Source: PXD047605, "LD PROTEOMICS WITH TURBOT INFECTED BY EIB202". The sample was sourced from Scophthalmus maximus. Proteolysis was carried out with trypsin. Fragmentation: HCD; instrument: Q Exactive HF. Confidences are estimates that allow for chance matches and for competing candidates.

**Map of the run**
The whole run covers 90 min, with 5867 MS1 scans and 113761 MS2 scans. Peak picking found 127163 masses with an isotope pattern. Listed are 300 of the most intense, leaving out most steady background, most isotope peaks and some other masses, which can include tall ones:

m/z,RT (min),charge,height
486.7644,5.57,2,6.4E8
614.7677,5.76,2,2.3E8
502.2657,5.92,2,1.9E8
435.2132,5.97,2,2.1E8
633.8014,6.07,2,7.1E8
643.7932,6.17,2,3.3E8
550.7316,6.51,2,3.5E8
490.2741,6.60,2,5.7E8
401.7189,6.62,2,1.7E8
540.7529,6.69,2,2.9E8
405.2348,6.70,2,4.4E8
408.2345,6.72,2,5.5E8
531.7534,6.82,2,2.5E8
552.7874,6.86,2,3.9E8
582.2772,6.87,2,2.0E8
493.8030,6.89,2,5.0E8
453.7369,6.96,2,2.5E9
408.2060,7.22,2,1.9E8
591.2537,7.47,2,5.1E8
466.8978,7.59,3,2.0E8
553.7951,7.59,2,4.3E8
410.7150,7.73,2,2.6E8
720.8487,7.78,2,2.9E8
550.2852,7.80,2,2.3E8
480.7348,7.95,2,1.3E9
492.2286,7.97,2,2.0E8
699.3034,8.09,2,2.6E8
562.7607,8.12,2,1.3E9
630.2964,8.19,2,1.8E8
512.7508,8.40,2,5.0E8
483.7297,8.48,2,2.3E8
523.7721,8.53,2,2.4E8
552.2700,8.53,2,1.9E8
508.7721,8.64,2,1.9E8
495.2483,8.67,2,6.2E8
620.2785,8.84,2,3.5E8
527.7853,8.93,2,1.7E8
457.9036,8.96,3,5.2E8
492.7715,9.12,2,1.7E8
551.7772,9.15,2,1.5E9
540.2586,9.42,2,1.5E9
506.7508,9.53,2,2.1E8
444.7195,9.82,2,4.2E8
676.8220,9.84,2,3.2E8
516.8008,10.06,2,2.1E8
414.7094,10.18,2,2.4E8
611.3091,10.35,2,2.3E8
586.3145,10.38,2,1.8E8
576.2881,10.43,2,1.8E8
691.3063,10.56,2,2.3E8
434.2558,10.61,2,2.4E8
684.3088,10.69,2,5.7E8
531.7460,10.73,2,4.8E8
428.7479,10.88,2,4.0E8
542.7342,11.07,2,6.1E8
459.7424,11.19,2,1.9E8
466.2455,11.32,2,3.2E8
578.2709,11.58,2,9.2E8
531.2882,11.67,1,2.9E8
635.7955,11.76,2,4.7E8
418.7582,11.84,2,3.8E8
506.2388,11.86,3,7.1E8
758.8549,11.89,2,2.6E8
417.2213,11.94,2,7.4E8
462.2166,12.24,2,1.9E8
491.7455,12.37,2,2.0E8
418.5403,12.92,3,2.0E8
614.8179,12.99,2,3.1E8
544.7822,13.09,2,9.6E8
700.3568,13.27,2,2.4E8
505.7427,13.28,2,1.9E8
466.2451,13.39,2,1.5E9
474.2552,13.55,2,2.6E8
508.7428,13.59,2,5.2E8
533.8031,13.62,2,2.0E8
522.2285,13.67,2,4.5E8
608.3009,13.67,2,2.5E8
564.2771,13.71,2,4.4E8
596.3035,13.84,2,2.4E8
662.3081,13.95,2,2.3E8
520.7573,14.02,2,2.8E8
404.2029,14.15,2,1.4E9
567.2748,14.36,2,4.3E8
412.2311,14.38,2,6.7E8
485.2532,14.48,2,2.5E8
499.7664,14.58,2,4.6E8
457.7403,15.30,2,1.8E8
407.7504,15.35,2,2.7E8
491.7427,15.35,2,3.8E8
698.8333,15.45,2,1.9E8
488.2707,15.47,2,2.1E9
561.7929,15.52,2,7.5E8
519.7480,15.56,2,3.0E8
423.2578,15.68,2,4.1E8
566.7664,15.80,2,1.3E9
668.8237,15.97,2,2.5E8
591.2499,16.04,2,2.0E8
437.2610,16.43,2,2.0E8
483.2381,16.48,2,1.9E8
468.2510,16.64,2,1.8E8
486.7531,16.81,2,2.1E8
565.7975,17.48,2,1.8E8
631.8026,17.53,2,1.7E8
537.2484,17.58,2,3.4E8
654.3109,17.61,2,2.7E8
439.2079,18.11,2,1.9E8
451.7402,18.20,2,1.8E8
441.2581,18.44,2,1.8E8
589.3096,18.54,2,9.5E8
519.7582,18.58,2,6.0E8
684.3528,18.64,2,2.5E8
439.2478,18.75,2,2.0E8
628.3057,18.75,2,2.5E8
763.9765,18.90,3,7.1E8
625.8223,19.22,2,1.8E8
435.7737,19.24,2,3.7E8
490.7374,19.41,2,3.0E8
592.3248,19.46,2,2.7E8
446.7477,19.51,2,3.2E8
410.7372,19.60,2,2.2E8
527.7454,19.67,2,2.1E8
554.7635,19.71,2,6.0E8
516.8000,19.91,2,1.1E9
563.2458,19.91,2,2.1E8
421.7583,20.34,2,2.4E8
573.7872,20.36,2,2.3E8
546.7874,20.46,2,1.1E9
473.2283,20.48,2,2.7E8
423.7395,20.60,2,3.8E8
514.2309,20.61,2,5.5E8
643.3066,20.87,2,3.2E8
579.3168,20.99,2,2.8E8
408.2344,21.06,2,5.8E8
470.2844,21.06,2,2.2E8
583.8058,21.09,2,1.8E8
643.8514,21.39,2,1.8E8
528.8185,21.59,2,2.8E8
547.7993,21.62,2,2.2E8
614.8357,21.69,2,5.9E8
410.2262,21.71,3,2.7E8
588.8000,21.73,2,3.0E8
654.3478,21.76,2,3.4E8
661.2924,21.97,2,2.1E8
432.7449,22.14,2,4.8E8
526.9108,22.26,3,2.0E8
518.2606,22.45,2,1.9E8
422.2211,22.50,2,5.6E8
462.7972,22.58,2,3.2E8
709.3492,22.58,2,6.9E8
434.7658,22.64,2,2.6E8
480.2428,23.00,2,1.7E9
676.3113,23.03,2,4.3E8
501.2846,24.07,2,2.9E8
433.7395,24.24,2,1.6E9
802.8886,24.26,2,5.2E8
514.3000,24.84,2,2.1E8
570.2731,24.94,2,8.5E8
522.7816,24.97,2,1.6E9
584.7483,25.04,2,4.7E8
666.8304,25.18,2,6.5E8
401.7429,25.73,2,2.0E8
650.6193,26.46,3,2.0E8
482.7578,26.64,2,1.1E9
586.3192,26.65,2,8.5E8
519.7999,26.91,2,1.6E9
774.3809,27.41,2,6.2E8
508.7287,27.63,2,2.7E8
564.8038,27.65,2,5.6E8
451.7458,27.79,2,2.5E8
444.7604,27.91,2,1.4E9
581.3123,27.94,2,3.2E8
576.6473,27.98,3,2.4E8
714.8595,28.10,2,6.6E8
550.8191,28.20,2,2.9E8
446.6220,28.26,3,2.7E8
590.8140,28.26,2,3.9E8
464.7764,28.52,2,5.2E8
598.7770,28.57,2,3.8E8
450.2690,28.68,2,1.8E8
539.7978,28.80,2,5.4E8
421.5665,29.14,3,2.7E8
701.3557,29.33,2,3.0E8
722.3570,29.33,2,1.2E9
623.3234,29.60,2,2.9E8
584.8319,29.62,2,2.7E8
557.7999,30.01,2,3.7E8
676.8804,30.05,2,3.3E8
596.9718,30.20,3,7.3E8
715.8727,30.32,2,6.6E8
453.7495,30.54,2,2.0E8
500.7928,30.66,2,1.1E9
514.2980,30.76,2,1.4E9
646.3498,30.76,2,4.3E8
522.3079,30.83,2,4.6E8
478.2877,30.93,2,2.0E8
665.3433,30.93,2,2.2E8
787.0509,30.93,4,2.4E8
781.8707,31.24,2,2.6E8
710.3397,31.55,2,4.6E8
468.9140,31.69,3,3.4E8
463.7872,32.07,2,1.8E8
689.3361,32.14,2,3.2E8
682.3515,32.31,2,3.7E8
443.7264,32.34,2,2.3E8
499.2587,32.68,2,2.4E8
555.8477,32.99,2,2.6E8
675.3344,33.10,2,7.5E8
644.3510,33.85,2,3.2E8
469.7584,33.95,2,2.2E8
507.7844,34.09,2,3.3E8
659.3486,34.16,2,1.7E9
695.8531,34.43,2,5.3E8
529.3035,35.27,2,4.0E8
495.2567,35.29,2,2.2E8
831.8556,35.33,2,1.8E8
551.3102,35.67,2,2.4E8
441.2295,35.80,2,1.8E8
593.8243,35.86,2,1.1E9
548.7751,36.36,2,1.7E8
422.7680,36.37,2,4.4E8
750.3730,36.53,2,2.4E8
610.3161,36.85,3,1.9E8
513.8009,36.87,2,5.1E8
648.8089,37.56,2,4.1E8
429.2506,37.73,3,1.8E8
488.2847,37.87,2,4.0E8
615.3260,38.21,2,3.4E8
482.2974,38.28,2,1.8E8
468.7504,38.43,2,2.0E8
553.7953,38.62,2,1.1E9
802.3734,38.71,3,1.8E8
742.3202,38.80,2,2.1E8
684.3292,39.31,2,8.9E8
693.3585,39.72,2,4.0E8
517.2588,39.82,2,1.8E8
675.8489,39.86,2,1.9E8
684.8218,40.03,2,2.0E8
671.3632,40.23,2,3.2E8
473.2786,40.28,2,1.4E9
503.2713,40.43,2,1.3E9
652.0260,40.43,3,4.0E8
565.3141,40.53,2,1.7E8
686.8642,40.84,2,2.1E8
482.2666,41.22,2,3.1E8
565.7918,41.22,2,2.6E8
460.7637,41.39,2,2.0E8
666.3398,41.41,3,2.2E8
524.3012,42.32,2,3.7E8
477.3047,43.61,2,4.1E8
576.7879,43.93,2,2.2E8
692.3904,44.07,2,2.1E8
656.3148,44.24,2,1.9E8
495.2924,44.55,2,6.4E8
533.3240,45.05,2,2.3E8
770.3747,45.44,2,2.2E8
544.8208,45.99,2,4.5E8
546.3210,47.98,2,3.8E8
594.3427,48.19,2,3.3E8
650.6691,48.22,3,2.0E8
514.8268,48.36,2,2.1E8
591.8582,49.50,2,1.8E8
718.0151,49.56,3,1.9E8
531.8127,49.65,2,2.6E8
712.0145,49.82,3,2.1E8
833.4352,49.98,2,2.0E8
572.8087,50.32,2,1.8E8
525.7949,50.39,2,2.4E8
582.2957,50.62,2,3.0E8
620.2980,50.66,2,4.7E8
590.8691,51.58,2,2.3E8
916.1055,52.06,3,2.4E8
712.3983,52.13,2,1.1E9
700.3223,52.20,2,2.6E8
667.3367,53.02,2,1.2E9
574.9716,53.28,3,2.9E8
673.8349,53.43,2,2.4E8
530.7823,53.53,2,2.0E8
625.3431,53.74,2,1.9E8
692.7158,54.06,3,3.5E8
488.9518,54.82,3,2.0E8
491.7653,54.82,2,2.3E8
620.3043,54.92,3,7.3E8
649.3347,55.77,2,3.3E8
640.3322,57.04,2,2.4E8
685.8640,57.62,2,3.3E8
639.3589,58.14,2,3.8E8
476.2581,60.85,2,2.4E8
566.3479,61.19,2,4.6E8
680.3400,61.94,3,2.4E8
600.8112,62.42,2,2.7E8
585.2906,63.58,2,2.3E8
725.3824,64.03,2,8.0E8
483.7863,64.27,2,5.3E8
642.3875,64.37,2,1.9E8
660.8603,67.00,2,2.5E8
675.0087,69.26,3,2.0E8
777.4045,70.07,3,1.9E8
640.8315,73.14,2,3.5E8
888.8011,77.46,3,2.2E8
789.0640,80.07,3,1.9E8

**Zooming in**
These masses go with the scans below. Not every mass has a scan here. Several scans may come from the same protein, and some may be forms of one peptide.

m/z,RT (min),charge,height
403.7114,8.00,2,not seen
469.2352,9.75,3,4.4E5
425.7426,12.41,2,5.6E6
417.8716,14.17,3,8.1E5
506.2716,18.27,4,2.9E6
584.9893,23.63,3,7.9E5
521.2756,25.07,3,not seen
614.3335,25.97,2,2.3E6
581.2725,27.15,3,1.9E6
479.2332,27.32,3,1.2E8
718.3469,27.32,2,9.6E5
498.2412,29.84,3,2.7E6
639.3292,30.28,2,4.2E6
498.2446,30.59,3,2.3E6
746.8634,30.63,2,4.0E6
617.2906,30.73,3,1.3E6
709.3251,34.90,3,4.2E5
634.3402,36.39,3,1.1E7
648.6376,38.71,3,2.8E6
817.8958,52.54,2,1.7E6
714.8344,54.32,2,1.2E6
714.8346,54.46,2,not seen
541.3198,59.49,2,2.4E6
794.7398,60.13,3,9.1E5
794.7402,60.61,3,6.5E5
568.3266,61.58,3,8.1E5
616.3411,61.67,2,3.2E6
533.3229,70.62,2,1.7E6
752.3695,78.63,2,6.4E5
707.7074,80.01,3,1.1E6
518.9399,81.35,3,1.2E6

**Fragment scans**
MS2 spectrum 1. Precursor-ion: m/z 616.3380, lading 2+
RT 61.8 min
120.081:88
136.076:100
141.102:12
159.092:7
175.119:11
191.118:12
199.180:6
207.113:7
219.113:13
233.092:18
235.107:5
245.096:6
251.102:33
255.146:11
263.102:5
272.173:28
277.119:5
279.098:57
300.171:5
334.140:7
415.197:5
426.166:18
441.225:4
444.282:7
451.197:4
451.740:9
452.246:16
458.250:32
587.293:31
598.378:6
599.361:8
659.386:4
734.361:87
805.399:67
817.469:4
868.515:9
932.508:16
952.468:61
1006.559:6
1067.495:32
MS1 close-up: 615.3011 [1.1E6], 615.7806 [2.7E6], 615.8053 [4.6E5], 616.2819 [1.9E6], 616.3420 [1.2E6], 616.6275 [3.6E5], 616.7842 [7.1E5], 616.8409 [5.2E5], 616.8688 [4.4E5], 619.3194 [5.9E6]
Potential peptides:
- LWDLLM[+15.9949]PTVK (0.90)
Matched peaks:
ion	m/z
imm. W	159.092
a2	272.173
b2	300.171
b3	415.197
y4	444.282
y8-NH3^2	458.250
y8-CH4SO	868.515
y8	932.508

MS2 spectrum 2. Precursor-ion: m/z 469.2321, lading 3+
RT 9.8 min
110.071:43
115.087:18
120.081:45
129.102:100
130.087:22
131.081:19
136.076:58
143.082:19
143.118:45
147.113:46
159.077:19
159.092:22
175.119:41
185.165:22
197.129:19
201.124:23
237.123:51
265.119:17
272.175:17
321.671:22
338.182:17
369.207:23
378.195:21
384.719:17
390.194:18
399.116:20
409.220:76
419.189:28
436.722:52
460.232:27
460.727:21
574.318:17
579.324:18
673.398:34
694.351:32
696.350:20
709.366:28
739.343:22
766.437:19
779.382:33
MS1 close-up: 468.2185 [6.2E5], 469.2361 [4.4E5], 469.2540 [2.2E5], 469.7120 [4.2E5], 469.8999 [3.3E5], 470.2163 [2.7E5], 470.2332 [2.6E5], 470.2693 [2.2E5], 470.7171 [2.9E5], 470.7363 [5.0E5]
Potential peptides:
- GVNLQDPDAHSPR (0.30)
Matched peaks:
ion	m/z
imm. H	110.071
a2	129.102
y1	175.119
y2	272.175
y7^2	390.194
y7	779.382

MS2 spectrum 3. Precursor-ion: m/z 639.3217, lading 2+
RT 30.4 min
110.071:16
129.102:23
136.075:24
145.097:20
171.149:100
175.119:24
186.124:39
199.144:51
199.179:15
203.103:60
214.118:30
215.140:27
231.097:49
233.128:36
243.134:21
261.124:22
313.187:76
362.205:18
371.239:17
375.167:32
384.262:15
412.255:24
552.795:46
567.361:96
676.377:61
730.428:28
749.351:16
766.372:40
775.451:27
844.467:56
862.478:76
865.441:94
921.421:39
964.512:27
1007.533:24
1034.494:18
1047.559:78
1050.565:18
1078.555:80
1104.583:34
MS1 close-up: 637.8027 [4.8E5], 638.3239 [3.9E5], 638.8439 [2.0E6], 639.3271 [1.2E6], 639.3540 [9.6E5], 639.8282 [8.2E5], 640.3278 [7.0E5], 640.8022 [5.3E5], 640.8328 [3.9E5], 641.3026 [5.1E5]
Potential peptides:
- TEGQSVTLTWR (0.90)
Matched peaks:
ion	m/z
y1	175.119
a2	203.103
b2	231.097
y5	676.377
y6	775.451
y7-H2O	844.467
y7	862.478
y9	1047.559
Probably co-isolated: ATPYNYPVPVR (2+, m/z 638.84): y3 371.239, y5 567.361, y6 730.428, y8 1007.533, y9 1104.583

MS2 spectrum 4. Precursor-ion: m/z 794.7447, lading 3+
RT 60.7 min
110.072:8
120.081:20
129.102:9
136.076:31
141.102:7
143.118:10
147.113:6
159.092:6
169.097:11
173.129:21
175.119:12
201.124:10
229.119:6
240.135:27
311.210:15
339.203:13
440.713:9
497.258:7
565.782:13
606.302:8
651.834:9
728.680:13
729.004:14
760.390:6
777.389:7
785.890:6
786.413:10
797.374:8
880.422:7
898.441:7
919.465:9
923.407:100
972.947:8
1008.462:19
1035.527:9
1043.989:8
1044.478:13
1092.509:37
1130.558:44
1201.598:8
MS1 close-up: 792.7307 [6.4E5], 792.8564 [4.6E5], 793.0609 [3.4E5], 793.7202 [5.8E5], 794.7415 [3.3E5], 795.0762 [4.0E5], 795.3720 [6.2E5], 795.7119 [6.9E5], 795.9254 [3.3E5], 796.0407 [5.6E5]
Potential peptides:
- AVPLSNANGAATLAPADQLWSASR via the M+1 peak (0.40)
- AVPLSNAN[+0.9840]GAATLAPADQLWSASR (0.15)
Matched peaks, assuming the first:
ion	m/z
a2	143.118
imm. W	159.092
y1	175.119
y10^2	565.782
y5	606.302
y10	1130.558
y11	1201.598

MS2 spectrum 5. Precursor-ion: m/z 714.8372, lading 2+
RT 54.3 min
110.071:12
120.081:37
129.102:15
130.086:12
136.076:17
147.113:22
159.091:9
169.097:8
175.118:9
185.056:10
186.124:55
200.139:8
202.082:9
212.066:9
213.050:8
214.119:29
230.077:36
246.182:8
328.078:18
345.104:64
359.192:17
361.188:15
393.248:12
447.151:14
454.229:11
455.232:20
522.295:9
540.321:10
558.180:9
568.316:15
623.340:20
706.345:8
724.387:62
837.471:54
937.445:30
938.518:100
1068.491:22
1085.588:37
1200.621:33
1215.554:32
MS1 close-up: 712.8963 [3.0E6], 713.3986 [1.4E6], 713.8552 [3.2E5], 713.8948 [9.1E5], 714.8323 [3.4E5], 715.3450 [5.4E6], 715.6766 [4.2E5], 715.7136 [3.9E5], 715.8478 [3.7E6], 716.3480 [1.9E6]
Potential peptides:
- NVFMGYLNMPDK (0.90)
Matched peaks:
ion	m/z
imm. F	120.081
y1-H2O	129.102
y1-NH3	130.086
imm. Y	136.076
y1	147.113
a2	186.124
b2	214.119
y3	359.192
b3	361.188
y8	937.445
y9	1068.491
y10	1215.554
Probably co-isolated: DNDFTLTTEFVK (2+, m/z 715.34): b2 230.077, y2 246.182, b3 345.104, y3 393.248, y4 522.295, y5 623.340, y6 724.387, y7 837.471, y8 938.518, y9 1085.588, y10 1200.621

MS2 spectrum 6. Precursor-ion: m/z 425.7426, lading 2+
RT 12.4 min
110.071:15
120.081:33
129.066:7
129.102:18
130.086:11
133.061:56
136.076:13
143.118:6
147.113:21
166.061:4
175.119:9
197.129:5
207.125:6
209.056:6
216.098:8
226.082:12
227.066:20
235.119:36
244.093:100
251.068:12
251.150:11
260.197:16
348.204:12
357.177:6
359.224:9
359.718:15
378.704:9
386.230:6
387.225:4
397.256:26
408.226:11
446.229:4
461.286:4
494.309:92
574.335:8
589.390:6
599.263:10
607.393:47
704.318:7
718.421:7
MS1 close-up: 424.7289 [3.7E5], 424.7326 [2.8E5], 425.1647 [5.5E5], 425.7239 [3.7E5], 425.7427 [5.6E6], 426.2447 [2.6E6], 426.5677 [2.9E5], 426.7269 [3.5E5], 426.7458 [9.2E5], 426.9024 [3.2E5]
Potential peptides:
- DQLPHLK (0.99)
Matched peaks:
ion	m/z
imm. H	110.071
y1-H2O	129.102
y1-NH3	130.086
y1	147.113
int PH-CO	207.125
a2	216.098
b2-H2O	226.082
b2-NH3	227.066
int PH	235.119
b2	244.093
int HL	251.150
y2	260.197
int LPH	348.204
b3	357.177
y6-NH3^2	359.718
y3	397.256
int LPHL	461.286
y4	494.309
y5	607.393
y6-NH3	718.421

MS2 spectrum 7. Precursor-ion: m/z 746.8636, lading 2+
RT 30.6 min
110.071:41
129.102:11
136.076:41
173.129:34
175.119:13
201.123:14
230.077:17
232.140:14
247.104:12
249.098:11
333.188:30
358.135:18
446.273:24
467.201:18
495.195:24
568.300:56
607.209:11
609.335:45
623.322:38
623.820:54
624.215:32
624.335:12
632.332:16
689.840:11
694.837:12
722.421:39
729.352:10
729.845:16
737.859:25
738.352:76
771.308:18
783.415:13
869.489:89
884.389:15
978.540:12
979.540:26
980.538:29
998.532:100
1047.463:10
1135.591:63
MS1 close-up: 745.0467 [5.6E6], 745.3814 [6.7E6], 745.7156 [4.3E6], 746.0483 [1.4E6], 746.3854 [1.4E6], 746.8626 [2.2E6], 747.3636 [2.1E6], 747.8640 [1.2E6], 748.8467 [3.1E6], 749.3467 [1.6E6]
Potential peptides:
- NDQHEFLYITGR (0.99)
Matched peaks:
ion	m/z
imm. H	110.071
imm. Y	136.076
y1	175.119
b2	230.077
y2	232.140
y3	333.188
b3	358.135
y4	446.273
a4	467.201
b4	495.195
y9^2	568.300
b5-NH3	607.209
y5	609.335
y10-H2O^2	623.322
y10-NH3^2	623.820
y10^2	632.332
y11^2	689.840
y6	722.421
p-H2O^2	737.859
p-NH3^2	738.352
b6	771.308
y7	869.489
b7	884.389
y8	998.532
b8	1047.463
y9	1135.591

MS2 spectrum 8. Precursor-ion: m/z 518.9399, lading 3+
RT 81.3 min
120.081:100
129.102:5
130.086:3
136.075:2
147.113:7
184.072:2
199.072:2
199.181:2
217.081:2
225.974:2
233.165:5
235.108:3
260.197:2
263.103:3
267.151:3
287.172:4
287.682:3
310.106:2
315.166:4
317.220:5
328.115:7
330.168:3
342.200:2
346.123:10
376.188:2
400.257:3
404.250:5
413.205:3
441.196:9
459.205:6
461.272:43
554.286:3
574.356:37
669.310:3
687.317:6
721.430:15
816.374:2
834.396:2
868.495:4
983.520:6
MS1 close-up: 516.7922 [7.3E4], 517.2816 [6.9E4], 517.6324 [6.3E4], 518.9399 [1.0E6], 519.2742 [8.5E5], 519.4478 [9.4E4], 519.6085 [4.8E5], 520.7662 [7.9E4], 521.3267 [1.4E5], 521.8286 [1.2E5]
Potential peptides:
- ESEIIDFFLGSGLK (0.99)
Matched peaks:
ion	m/z
imm. F	120.081
y1-H2O	129.102
y1-NH3	130.086
y1	147.113
b2-H2O	199.072
b2	217.081
int DF-CO	235.108
y2	260.197
int DF	263.103
y6^2	287.682
int LGSG	315.166
y3	317.220
b3-H2O	328.115
int SEI	330.168
int IID	342.200
b3	346.123
int IDF	376.188
y4	404.250
b4-H2O	441.196
b4	459.205
y5	461.272
b5-H2O	554.286
y6	574.356
b6-H2O	669.310
b6	687.317
y7	721.430
b7-H2O	816.374
b7	834.396
y8	868.495
y9	983.520

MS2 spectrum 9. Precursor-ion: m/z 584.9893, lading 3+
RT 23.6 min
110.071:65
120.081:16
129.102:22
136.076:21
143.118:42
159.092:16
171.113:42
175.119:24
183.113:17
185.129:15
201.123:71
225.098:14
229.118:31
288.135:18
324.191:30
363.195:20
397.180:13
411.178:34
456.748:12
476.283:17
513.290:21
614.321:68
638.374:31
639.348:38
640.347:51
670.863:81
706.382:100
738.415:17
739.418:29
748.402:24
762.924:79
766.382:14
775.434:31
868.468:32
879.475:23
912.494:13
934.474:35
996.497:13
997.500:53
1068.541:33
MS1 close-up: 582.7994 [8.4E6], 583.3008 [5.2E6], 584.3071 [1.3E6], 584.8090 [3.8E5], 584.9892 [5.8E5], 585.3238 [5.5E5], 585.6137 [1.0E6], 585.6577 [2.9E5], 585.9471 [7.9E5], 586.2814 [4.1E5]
Potential peptides:
- EVLALSDLHHHNIVR (0.99)
Matched peaks:
ion	m/z
imm. H	110.071
y1	175.119
int LA	185.129
a2	201.123
b2	229.118
b3-H2O	324.191
y7^2	456.748
y8^2	513.290
y10^2	614.321
y5	638.374
y11^2	670.863
y12^2	706.382
y13^2	762.924
y6	775.434
y7	912.494
Probably co-isolated: VAEEVYLSTR (2+, m/z 583.81): b2 171.113, y4 476.283, y5 639.348, y6 738.415, y8 996.497

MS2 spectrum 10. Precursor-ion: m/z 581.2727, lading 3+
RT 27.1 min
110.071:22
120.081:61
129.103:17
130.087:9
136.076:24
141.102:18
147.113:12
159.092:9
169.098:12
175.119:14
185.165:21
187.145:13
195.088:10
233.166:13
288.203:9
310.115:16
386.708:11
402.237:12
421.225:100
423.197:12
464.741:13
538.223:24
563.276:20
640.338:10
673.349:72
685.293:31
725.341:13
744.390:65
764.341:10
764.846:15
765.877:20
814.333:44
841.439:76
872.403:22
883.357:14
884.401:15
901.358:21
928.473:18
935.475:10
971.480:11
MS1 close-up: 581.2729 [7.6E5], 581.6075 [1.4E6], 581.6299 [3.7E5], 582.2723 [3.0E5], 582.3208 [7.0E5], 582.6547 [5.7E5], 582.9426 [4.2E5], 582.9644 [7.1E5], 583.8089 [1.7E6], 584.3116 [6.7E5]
Potential peptides:
- GHDIDFESPAGDVTGPK (0.99)
Matched peaks:
ion	m/z
imm. H	110.071
imm. F	120.081
y1-H2O	129.103
y1-NH3	130.087
int PA-CO	141.102
y1	147.113
int PA	169.098
b2	195.088
b3	310.115
y4	402.237
y9^2	421.225
b4	423.197
y10^2	464.741
b5	538.223
y7	673.349
b6	685.293
y8	744.390
b7	814.333
y9	841.439
b8-H2O	883.357
b8	901.358
y10	928.473

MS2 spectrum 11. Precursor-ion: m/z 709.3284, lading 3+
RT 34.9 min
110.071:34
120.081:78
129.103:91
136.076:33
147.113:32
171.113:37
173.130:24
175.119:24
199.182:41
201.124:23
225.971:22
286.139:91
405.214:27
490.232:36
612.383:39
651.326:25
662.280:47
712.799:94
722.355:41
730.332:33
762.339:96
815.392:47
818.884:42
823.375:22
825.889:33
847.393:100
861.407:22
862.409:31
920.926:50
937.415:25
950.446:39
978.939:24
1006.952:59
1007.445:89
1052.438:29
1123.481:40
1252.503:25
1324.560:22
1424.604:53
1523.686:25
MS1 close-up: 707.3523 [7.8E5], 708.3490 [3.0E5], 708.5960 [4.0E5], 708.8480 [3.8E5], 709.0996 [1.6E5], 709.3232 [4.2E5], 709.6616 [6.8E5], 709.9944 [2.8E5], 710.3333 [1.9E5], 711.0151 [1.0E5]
Potential peptides:
- IGDFGLVTAEADDENKM[+15.9949]ER (0.99)
Matched peaks:
ion	m/z
imm. F	120.081
b2	171.113
int VT-CO	173.130
y1	175.119
int VT	201.124
b3	286.139
b5	490.232
y11^2	662.280
y12^2	712.799
y13^2	762.339
y15-CH4SO^2	815.392
y14^2	818.884
y15^2	847.393
y16^2	920.926
y7	937.415
y18^2	1006.952
y18^2 M+1	1007.445
y8	1052.438
y9	1123.481
y12	1424.604
y13	1523.686

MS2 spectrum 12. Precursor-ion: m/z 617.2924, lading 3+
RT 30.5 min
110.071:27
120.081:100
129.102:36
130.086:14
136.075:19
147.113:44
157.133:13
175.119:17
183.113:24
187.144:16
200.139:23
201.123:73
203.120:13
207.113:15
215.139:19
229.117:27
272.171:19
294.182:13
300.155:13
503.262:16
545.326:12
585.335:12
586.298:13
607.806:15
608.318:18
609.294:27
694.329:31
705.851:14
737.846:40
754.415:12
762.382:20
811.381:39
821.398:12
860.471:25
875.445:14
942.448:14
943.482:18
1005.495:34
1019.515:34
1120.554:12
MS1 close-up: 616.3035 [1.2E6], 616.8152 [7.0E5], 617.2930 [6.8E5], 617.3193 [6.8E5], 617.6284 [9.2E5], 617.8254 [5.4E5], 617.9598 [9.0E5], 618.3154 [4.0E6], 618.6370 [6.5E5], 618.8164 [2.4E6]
Potential peptides:
- EVFSSENAEHEAM[+15.9949]LLK (0.90)
Matched peaks:
ion	m/z
imm. H	110.071
imm. F	120.081
y1-H2O	129.102
y1-NH3	130.086
y1	147.113
y3^2	187.144
a2	201.123
b2	229.117
y10^2	586.298
y12^2	694.329
y13-CH4SO^2	705.851
y13^2	737.846
y14^2	811.381

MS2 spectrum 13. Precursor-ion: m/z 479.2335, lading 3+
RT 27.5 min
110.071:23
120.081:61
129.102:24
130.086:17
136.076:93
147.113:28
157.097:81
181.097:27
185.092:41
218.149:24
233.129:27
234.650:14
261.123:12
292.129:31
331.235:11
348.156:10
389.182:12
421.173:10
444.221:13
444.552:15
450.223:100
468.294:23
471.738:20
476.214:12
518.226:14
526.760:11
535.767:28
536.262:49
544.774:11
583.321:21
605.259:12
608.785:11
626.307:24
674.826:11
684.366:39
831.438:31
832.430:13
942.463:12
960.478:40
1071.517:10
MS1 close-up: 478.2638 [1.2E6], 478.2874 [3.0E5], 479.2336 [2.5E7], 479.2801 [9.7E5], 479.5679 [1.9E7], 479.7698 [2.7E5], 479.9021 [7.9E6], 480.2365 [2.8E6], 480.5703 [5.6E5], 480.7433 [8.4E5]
Potential peptides:
- SPYQEFTDHLAK (0.99)
Matched peaks:
ion	m/z
imm. H	110.071
imm. F	120.081
y1-H2O	129.102
y1-NH3	130.086
imm. Y	136.076
y1	147.113
a2	157.097
b2	185.092
y2	218.149
int PY-CO	233.129
y4^2	234.650
int PY	261.123
int YQ	292.129
y3	331.235
b3	348.156
int PYQ	389.182
int YQE	421.173
y11^3	450.223
y4	468.294
y8-H2O^2	471.738
b4	476.214
int PYQE	518.226
y9-H2O^2	535.767
y9-NH3^2	536.262
y9^2	544.774
y5	583.321
b5	605.259
y10^2	626.307
y11^2	674.826
y6	684.366
y7	831.438
y8-H2O	942.463
y8	960.478
y9-NH3	1071.517

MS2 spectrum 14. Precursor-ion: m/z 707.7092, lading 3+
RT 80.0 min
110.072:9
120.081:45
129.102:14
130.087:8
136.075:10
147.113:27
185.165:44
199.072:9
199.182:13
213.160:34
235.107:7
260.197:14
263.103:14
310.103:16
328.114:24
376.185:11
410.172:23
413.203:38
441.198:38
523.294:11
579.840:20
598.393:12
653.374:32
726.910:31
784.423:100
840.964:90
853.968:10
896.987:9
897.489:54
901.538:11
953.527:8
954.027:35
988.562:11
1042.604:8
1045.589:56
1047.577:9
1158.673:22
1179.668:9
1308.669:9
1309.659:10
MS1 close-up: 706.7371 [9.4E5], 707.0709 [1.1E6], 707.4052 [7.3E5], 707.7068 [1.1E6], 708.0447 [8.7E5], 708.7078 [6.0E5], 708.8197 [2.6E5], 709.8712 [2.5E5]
Potential peptides:
- ES[-18.0106]EIIDFFLGSGLKDEVLK (0.45)
- E[-18.0106]SEIIDFFLGSGLKDEVLK (0.20)
- ESE[-18.0106]IIDFFLGSGLKDEVLK (0.20)
Matched peaks, assuming the first:
ion	m/z
imm. F	120.081
y1-H2O	129.102
y1-NH3	130.087
y1	147.113
int VL-CO	185.165
b2	199.072
int VL	213.160
int DF-CO	235.107
y2	260.197
int DF	263.103
b3-H2O	310.103
b3	328.114
int IDF	376.185
int DFF	410.172
a4	413.203
b4	441.198
y10^2	523.294
y11^2	579.840
y12^2	653.374
y13^2	726.910
y14^2	784.423
y15^2	840.964
y8	901.538
y9	988.562
y10	1045.589
y11	1158.673

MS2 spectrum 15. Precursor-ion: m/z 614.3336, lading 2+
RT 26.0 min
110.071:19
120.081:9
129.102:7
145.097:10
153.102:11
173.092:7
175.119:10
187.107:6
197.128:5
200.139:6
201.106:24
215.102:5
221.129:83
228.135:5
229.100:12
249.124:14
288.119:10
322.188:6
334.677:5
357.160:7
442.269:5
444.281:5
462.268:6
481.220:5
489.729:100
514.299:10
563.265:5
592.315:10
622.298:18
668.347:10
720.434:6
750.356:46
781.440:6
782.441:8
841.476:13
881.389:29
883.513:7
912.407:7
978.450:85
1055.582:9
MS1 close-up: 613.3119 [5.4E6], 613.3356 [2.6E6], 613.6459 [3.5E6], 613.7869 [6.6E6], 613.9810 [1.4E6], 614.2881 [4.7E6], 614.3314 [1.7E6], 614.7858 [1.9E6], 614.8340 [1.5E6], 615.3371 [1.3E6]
Potential peptides:
- TADVDIVGPNVK (0.90)
Matched peaks:
ion	m/z
y1-H2O	129.102
a2	145.097
b2	173.092
b3	288.119
y9-NH3^2	462.268
y5	514.299
y8	841.476
y10	1055.582

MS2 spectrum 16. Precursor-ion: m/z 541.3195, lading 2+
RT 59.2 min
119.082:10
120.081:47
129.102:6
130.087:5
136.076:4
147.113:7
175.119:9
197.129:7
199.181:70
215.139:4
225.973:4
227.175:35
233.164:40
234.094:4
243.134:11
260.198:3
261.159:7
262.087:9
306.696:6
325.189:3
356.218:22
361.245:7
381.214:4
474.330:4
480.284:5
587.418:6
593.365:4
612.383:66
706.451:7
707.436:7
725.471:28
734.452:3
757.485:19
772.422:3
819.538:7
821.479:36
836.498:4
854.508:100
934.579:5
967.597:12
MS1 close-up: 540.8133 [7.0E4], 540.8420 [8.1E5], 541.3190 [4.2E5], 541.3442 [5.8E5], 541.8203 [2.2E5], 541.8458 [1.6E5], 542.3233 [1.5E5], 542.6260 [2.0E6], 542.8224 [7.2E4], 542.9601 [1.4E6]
Potential peptides:
- FLSM[+15.9949]LLTLK (0.98)
Matched peaks:
ion	m/z
imm. F	120.081
y1-H2O	129.102
y1-NH3	130.087
y1	147.113
a2	233.164
y2	260.198
b2	261.159
y3	361.245
y4	474.330
y5	587.418
y6	734.452
y7-CH4SO	757.485
y7	821.479
y8	934.579

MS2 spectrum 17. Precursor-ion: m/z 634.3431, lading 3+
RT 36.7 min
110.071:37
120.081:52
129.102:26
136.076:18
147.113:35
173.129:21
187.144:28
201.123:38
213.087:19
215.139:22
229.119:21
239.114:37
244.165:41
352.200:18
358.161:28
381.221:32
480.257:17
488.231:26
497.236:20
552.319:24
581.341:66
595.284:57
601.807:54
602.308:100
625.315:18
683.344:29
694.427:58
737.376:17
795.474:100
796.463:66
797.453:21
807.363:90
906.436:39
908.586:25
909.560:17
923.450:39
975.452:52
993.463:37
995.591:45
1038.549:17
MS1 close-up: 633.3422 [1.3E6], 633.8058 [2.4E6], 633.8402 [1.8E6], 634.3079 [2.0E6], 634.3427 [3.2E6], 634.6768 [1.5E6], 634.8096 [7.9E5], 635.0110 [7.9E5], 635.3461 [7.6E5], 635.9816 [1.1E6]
Potential peptides:
- THLQDPDVSLTLSIHPK (0.99)
Matched peaks:
ion	m/z
imm. H	110.071
y1-H2O	129.102
y1	147.113
int SL-CO	173.129
int LT-CO	187.144
int SL	201.123
int DP	213.087
int LT	215.139
b2	239.114
y2	244.165
b3	352.200
y3	381.221
b4	480.257
b9-H2O^2	488.231
b9^2	497.236
y5	581.341
b5	595.284
y6	694.427
y7	795.474
b7	807.363
b8	906.436
b9-H2O	975.452
b9	993.463
y9	995.591

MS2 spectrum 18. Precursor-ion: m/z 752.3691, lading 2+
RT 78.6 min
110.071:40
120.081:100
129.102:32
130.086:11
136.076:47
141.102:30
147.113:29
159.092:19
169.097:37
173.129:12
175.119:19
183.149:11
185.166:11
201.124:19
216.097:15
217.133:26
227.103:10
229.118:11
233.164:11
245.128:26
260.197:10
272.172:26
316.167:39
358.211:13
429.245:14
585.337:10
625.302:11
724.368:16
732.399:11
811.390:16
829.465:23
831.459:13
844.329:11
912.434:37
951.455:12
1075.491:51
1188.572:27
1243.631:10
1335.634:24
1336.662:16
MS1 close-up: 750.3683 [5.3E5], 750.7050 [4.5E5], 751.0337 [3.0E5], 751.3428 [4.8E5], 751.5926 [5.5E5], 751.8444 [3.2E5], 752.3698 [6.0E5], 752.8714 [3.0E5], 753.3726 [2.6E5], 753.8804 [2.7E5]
Potential peptides:
- APFLYTWAEFMK (0.99)
Matched peaks:
ion	m/z
imm. F	120.081
y1-H2O	129.102
y1-NH3	130.086
imm. Y	136.076
a2	141.102
y1	147.113
imm. W	159.092
b2	169.097
int PF-CO	217.133
int PF	245.128
b3	316.167
int PFL	358.211
b4	429.245
y5	625.302
y6	811.390
y7	912.434
y8	1075.491
y9	1188.572
y10	1335.634

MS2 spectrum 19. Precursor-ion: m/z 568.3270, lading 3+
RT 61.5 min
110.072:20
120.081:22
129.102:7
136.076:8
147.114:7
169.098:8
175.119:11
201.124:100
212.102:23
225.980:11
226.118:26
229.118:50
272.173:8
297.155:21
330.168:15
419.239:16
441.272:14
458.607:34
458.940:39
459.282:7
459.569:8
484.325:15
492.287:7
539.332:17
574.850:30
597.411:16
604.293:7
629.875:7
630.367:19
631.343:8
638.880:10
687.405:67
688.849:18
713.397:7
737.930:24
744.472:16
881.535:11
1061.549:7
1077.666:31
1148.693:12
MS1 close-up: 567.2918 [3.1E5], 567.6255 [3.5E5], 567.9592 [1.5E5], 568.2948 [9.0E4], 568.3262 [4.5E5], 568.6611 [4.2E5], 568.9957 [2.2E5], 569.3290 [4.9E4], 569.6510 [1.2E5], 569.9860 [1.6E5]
Potential peptides:
- DITPQAPVHFLVIPR (0.99)
Matched peaks:
ion	m/z
imm. H	110.072
imm. F	120.081
int AP	169.098
y1	175.119
a2	201.124
int PQ	226.118
b2	229.118
y2	272.173
int PQA	297.155
b3	330.168
y7^2	441.272
y12^3	458.607
y12^3 M+1	458.940
y4	484.325
y13^3	492.287
y9^2	539.332
y10^2	574.850
y5	597.411
y11-NH3^2	630.367
y11^2	638.880
y12^2	687.405
y13^2	737.930
y6	744.472
y7	881.535
y9	1077.666
y10	1148.693

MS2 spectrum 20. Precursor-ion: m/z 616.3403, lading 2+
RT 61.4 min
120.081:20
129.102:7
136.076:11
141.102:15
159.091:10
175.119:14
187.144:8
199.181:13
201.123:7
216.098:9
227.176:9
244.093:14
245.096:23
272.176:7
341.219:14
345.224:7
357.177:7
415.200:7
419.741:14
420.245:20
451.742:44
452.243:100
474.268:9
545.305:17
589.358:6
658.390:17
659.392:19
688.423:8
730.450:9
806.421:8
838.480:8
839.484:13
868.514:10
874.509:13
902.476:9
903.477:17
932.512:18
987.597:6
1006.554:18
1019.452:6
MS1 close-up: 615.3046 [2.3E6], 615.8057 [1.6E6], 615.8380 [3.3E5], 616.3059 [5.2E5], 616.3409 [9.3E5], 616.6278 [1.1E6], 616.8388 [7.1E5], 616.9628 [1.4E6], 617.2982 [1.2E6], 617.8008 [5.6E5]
Potential peptides:
- LWDLLM[+15.9949]PTVK (0.60)
Matched peaks:
ion	m/z
y1-H2O	129.102
imm. W	159.091
a2	272.176
b3	415.200
y8-CH4SO	868.514
y8	932.512

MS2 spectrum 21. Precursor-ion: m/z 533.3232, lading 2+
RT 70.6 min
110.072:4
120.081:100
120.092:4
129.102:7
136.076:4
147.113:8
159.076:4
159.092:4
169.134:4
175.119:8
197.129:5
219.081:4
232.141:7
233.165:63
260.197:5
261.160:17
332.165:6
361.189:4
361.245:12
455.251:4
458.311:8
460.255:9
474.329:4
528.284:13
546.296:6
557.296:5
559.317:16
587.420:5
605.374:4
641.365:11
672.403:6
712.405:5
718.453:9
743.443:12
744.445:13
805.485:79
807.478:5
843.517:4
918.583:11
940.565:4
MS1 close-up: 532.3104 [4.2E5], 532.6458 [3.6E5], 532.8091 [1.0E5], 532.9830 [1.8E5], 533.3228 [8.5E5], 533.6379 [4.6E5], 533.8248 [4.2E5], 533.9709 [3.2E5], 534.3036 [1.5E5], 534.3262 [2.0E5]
Compared with scan 16, the neutral mass is about 15.99 Da lighter. The peaks in common include that scan's b2, y1, y2, y3 and y4. Moved by the same mass: scan 16's y6 to 718.453, y7 to 805.485.
Potential peptides:
- FLSMLLTLK (0.98)
Matched peaks:
ion	m/z
imm. F	120.081
y1-H2O	129.102
y1	147.113
int SM	219.081
a2	233.165
y2	260.197
b2	261.160
int LSM	332.165
y3	361.245
y4	474.329
y6	718.453
y7	805.485

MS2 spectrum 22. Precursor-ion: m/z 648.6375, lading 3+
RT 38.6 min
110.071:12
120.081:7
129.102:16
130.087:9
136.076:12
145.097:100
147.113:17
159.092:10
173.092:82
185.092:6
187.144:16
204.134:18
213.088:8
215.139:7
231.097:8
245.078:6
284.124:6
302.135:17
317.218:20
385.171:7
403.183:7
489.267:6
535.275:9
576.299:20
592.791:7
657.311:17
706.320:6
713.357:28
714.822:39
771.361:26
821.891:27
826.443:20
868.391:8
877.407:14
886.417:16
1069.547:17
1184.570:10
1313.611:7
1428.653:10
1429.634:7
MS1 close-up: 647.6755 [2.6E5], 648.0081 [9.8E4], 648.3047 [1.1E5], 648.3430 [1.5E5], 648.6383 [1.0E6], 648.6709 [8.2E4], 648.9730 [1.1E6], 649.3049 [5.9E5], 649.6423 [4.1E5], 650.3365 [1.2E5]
Potential peptides:
- TAETLDEDGWLHSGDLGK (0.99)
Matched peaks:
ion	m/z
imm. H	110.071
y1-H2O	129.102
y1-NH3	130.087
a2	145.097
y1	147.113
imm. W	159.092
b2	173.092
int TL-CO	187.144
y2	204.134
int ET-H2O	213.088
int TL	215.139
int ET	231.097
int DE	245.078
b3-H2O	284.124
b3	302.135
y3	317.218
b4-H2O	385.171
b4	403.183
y5	489.267
y10^2	535.275
y6	576.299
y11^2	592.791
y12^2	657.311
y7	713.357
y13^2	714.822
y14^2	771.361
y15^2	821.891
y8	826.443
y16-H2O^2	877.407
y16^2	886.417
y10	1069.547
y11	1184.570
y12	1313.611
y13	1428.653

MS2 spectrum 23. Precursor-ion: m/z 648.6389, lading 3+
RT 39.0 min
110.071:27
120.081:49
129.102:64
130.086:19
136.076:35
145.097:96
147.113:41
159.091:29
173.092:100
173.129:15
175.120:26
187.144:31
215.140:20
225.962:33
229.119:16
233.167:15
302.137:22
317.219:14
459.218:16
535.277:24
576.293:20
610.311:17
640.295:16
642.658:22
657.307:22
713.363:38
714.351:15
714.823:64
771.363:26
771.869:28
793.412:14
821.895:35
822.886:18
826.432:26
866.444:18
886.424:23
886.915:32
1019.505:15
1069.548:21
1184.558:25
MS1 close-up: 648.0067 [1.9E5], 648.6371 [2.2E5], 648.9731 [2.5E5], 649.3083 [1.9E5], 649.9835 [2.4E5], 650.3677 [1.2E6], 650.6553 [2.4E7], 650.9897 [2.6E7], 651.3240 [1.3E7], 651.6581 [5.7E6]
The same precursor as scan 22 and at about the same time. Shared peaks include scan 22's y10, y10^2, y11, y12^2, y13^2, y14^2, y15^2 and y16^2.
Potential peptides:
- TAETLDEDGWLHSGDLGK (0.99)
Matched peaks:
ion	m/z
imm. H	110.071
y1-H2O	129.102
y1-NH3	130.086
a2	145.097
y1	147.113
imm. W	159.091
b2	173.092
int TL-CO	187.144
int TL	215.140
int LD	229.119
b3	302.137
y3	317.219
y10^2	535.277
y6	576.293
y12^2	657.307
y7	713.363
y13^2	714.823
y14^2	771.363
y14^2 M+1	771.869
y15^2	821.895
y8	826.432
y16^2	886.424
y10	1069.548
y11	1184.558

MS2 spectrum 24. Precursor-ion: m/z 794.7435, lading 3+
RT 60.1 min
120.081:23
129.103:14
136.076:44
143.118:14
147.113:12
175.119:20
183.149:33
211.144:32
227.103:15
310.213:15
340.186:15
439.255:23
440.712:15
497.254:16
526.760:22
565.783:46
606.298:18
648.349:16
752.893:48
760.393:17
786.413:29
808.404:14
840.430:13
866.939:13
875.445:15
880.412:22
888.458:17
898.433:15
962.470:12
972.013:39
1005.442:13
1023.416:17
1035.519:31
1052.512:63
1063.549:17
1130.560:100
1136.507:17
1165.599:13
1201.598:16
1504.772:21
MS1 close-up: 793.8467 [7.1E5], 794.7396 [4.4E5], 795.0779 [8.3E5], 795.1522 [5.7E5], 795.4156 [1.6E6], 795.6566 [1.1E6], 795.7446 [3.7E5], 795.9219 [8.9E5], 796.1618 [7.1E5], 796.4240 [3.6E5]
Potential peptides:
- AVPLSNAN[+0.9840]GAATLAPADQLWSASR (0.35)
- AVPLSNANGAATLAPADQLWSASR via the M+1 peak (0.15)
- AVPLSN[+0.9840]ANGAATLAPADQLWSASR (0.05)
Matched peaks, assuming the first:
ion	m/z
a2	143.118
y1	175.119
int VPL	310.213
y10^2	565.783
y5	606.298
y8	962.470
y10	1130.560
y11	1201.598

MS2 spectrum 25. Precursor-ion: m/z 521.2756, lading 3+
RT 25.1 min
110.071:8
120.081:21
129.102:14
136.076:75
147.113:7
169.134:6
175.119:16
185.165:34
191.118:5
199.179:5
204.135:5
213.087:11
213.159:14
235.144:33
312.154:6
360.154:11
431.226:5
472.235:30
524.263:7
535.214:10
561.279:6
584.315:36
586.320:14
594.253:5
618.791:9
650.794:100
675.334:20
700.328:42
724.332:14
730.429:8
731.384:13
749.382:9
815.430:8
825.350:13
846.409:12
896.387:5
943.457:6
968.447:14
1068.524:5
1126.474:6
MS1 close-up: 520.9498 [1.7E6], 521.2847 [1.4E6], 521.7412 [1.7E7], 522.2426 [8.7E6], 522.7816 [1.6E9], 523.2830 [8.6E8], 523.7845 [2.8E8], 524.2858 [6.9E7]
Potential peptides:
- LVIDDKEYPVGEGK (0.99)
Matched peaks:
ion	m/z
y1-H2O	129.102
imm. Y	136.076
y1	147.113
a2	185.165
y2	204.135
b2	213.159
y5-NH3	472.235
y10^2	561.279
y6	586.320
y11^2	618.791
y12^2	675.334
y7	749.382

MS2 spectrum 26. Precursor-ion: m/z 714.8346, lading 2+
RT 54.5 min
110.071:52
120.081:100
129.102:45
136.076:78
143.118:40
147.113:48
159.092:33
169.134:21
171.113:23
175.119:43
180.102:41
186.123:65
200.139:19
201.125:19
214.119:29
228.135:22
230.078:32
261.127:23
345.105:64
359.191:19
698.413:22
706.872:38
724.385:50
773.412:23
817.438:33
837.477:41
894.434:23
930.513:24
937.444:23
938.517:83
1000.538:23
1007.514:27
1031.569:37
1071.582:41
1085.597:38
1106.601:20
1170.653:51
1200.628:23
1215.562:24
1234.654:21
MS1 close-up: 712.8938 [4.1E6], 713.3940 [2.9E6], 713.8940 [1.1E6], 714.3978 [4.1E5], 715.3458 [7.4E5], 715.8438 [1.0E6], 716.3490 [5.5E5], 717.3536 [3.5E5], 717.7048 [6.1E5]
The same precursor as scan 5 and at about the same time. Recurring here: that scan's b2, y1, y3, y8 and y10.
Potential peptides:
- NVFMGYLNMPDK (0.90)
Matched peaks:
ion	m/z
imm. F	120.081
y1-H2O	129.102
imm. Y	136.076
y1	147.113
a2	186.123
b2	214.119
y3	359.191
y8	937.444
y10	1215.562
Probably co-isolated: DNDFTLTTEFVK (2+, m/z 715.34): b2 230.078, b3 345.105, y6 724.385, y7 837.477, y8 938.517

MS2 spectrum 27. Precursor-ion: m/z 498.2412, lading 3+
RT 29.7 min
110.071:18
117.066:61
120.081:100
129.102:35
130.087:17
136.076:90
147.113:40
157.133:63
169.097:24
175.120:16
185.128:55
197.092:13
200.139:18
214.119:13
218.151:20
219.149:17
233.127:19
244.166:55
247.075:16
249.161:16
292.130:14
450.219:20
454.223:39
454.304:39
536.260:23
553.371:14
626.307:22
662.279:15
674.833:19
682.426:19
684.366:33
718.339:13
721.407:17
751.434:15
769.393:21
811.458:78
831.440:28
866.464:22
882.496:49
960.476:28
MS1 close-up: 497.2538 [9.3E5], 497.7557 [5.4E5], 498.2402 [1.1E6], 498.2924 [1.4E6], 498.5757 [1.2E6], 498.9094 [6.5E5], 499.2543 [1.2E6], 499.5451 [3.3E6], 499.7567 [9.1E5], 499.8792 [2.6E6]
Relative to scan 13, this peptide measures about 57.02 Da heavier. Recurring here: scan 13's y1, y2, y6, y7, y8, y10^2 and y11^2. Moved by the same mass: scan 13's b5 to 662.279.
Potential peptides:
- [+57.0215]-SPYQEFTDHLAK (0.90)
Matched peaks:
ion	m/z
imm. H	110.071
a1	117.066
imm. F	120.081
y1-H2O	129.102
y1-NH3	130.087
imm. Y	136.076
y1	147.113
int LA-CO	157.133
int LA	185.128
y2-H2O	200.139
a2	214.119
y2	218.151
int YQ	292.130
y9-NH3^2	536.260
y10^2	626.307
b5	662.279
y11^2	674.833
y6	684.366
y7	831.440
y8	960.476

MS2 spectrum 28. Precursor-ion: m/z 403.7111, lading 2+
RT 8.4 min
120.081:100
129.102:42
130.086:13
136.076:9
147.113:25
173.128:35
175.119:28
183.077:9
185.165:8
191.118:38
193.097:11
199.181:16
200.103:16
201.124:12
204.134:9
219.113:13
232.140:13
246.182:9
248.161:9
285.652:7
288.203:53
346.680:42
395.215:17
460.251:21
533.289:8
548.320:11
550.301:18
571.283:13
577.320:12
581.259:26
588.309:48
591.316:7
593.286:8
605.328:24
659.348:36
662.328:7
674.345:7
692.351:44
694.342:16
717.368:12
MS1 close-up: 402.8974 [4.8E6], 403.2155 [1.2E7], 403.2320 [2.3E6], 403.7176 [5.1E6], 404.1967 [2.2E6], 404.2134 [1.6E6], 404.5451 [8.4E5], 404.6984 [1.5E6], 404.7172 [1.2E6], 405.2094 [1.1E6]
Potential peptides:
- FAQGDIR (0.85)
Matched peaks:
ion	m/z
imm. F	120.081
y1	175.119
a2	191.118
int AQ	200.103
b2	219.113
y5-H2O^2	285.652
y2	288.203
y4	460.251
y5-NH3	571.283
y5	588.309
y6	659.348

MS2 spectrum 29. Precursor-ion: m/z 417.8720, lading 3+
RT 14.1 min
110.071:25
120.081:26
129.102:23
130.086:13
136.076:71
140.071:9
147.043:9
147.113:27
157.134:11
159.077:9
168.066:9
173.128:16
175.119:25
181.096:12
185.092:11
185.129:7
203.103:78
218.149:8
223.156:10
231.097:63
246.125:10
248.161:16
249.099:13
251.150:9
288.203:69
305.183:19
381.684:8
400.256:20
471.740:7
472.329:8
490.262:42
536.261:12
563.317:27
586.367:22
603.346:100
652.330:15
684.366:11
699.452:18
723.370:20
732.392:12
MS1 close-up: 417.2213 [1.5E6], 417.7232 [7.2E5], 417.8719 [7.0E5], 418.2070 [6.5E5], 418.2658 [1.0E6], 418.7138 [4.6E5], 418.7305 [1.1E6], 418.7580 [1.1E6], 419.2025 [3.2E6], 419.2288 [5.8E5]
Compared with scan 13, this peptide measures about 184.08 Da lighter. Shared peaks include that scan's y1, y2 and y6.
Potential peptides:
- YQEFTDHLAK (0.65)
Matched peaks:
ion	m/z
imm. H	110.071
imm. F	120.081
y1-H2O	129.102
y1-NH3	130.086
imm. Y	136.076
y1	147.113
y2	218.149
y8-H2O^2	471.740
y9-NH3^2	536.261
y6	684.366

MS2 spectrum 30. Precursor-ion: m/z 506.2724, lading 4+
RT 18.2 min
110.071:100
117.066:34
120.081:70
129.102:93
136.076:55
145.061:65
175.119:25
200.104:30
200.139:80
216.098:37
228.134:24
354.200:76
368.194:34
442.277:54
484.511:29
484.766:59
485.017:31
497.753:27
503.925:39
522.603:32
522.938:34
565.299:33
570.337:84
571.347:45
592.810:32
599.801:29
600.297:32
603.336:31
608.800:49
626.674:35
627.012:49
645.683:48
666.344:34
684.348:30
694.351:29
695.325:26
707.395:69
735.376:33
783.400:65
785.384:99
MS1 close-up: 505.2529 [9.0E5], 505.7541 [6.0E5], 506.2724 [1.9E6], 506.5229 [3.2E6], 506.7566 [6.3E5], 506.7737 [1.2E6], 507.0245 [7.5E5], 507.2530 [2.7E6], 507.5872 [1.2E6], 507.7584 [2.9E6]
Potential peptides:
- SGALKPHFYNTVHGAPGLR (0.99)
Matched peaks:
ion	m/z
imm. H	110.071
a2	117.066
imm. F	120.081
imm. Y	136.076
b2	145.061
y1	175.119
b3	216.098
y7^2	354.200
y4	442.277
y18^4	484.511
y18^4 M+1	484.766
y18^4 M+2	485.017
b14^3	503.925
y14^3	522.603
y14^3 M+1	522.938
y15^3	565.299
y6	570.337
y11^2	592.810
b11-H2O^2	599.801
b11-NH3^2	600.297
y17^3	626.674
y17^3 M+1	627.012
y18^3	645.683
y12^2	666.344
y7	707.395
y14^2	783.400

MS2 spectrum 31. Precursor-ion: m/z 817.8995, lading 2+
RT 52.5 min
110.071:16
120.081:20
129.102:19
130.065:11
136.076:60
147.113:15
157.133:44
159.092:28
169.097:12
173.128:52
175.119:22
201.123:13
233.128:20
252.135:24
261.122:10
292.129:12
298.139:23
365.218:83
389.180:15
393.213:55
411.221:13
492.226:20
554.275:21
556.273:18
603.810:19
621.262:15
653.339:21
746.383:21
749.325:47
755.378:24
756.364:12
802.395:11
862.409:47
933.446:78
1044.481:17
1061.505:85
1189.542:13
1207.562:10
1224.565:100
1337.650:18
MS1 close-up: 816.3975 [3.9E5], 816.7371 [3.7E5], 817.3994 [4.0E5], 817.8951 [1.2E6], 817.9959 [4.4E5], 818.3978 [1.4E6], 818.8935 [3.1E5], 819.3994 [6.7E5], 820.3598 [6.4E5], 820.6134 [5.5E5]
Potential peptides:
- EPAIYQAIQEGMER (0.99)
Matched peaks:
ion	m/z
imm. Y	136.076
int PA	169.097
y1	175.119
int YQ	292.129
b3	298.139
b4-H2O	393.213
b4	411.221
y4	492.226
b5-H2O	556.273
y5	621.262
y6	749.325
b7-H2O	755.378
y7	862.409
y8	933.446
y9-NH3	1044.481
y9	1061.505
y10	1224.565
y11	1337.650

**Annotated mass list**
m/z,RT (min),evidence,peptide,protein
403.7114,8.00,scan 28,FAQGDIR,Neuroblast differentiation-associated protein AHNAK-like (A0A8D3CKB0)
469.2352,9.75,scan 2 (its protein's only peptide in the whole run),GVNLQDPDAHSPR (only a guess),"rab5b, if the peptide is right (rests on one peptide)"
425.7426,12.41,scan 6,DQLPHLK,long-chain-fatty-acid--CoA ligase (A0A6A4SSZ5)
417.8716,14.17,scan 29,YQEFTDHLAK (uncertain),"Small ribosomal subunit protein uS5 (A0A6A4SHE6), if the peptide is right"
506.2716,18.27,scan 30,SGALKPHFYNTVHGAPGLR,ELMOD2
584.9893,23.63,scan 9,EVLALSDLHHHNIVR,non-specific serine/threonine protein kinase (A0A2U9CDV0)
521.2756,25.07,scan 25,LVIDDKEYPVGEGK,non-specific serine/threonine protein kinase (A0A2U9CDV0)
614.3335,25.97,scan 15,TADVDIVGPNVK,Neuroblast differentiation-associated protein AHNAK-like (A0A8D3CKB0)
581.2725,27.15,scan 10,GHDIDFESPAGDVTGPK,Neuroblast differentiation-associated protein AHNAK-like (A0A8D3CKB0)
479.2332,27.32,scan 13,SPYQEFTDHLAK,Small ribosomal subunit protein uS5 (A0A6A4SHE6)
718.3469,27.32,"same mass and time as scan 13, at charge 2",SPYQEFTDHLAK,Small ribosomal subunit protein uS5 (A0A6A4SHE6)
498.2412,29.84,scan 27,[+57.0215]-SPYQEFTDHLAK,Small ribosomal subunit protein uS5 (A0A6A4SHE6)
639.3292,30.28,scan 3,TEGQSVTLTWR,long-chain-fatty-acid--CoA ligase (A0A6A4SSZ5)
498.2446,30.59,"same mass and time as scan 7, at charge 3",NDQHEFLYITGR,long-chain-fatty-acid--CoA ligase (A0A6A4SSZ5)
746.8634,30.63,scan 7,NDQHEFLYITGR,long-chain-fatty-acid--CoA ligase (A0A6A4SSZ5)
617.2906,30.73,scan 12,EVFSSENAEHEAM[+15.9949]LLK,ELMOD2
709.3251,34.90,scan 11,IGDFGLVTAEADDENKM[+15.9949]ER,non-specific serine/threonine protein kinase (A0A2U9CDV0)
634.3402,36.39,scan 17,THLQDPDVSLTLSIHPK,ELMOD2
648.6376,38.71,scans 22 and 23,TAETLDEDGWLHSGDLGK,long-chain-fatty-acid--CoA ligase (A0A6A4SSZ5)
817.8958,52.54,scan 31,EPAIYQAIQEGMER,long-chain-fatty-acid--CoA ligase (A0A6A4SSZ5)
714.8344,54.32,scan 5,NVFMGYLNMPDK,long-chain-fatty-acid--CoA ligase (A0A6A4SSZ5)
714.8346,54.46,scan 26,NVFMGYLNMPDK,long-chain-fatty-acid--CoA ligase (A0A6A4SSZ5)
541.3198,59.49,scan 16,FLSM[+15.9949]LLTLK,long-chain-fatty-acid--CoA ligase (A0A6A4SSZ5)
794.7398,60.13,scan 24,AVPLSNAN[+0.9840]GAATLAPADQLWSASR (only a guess),"long-chain-fatty-acid--CoA ligase (A0A6A4SSZ5), if the peptide is right"
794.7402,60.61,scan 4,AVPLSNANGAATLAPADQLWSASR via the M+1 peak (only a guess),"long-chain-fatty-acid--CoA ligase (A0A6A4SSZ5), if the peptide is right"
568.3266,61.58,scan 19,DITPQAPVHFLVIPR,long-chain-fatty-acid--CoA ligase (A0A6A4SSZ5)
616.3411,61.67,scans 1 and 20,LWDLLM[+15.9949]PTVK,ELMOD2
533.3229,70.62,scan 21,FLSMLLTLK,long-chain-fatty-acid--CoA ligase (A0A6A4SSZ5)
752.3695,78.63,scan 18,APFLYTWAEFMK,long-chain-fatty-acid--CoA ligase (A0A6A4SSZ5)
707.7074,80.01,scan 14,ES[-18.0106]EIIDFFLGSGLKDEVLK (site uncertain),Small ribosomal subunit protein uS5 (A0A6A4SHE6)
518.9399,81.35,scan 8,ESEIIDFFLGSGLK,Small ribosomal subunit protein uS5 (A0A6A4SHE6)

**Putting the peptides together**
- Scans 1, 12, 17 and 30: 4 peptides of ELMO/CED-12 domain containing 2 (ELMOD2, A0A2U9BNB2). These scans cover residues 119-144, 222-240 and 281-297 of its 301 residues. Scan 20 may belong here too.
- Scans 3, 5, 6, 7, 16, 18, 19, 21, 22, 23, 26 and 31: 9 peptides of long-chain-fatty-acid--CoA ligase (F2P81_014217, A0A6A4SSZ5). These scans cover residues 54-68, 278-288, 376-382, 395-406, 674-715, 756-764 and 803-816 of its 875 residues. Scans 4 and 24 may belong here too.
- Scans 8, 13, 14 and 27: 3 peptides of Small ribosomal subunit protein uS5 (F2P81_014937, A0A6A4SHE6). These scans cover residues 18-36 and 192-203 of its 222 residues. Scan 29 may belong here too.
- Scans 9, 11 and 25: 3 peptides of non-specific serine/threonine protein kinase (SMAX5B_016823, A0A2U9CDV0). These scans cover residues 108-121, 319-333 and 435-453 of its 854 residues.
- Scans 10, 15 and 28: 3 peptides of Neuroblast differentiation-associated protein AHNAK-like (A0A8D3CKB0). These scans cover residues 1721-1737, 1817-1823 and 1880-1891 of its 2865 residues.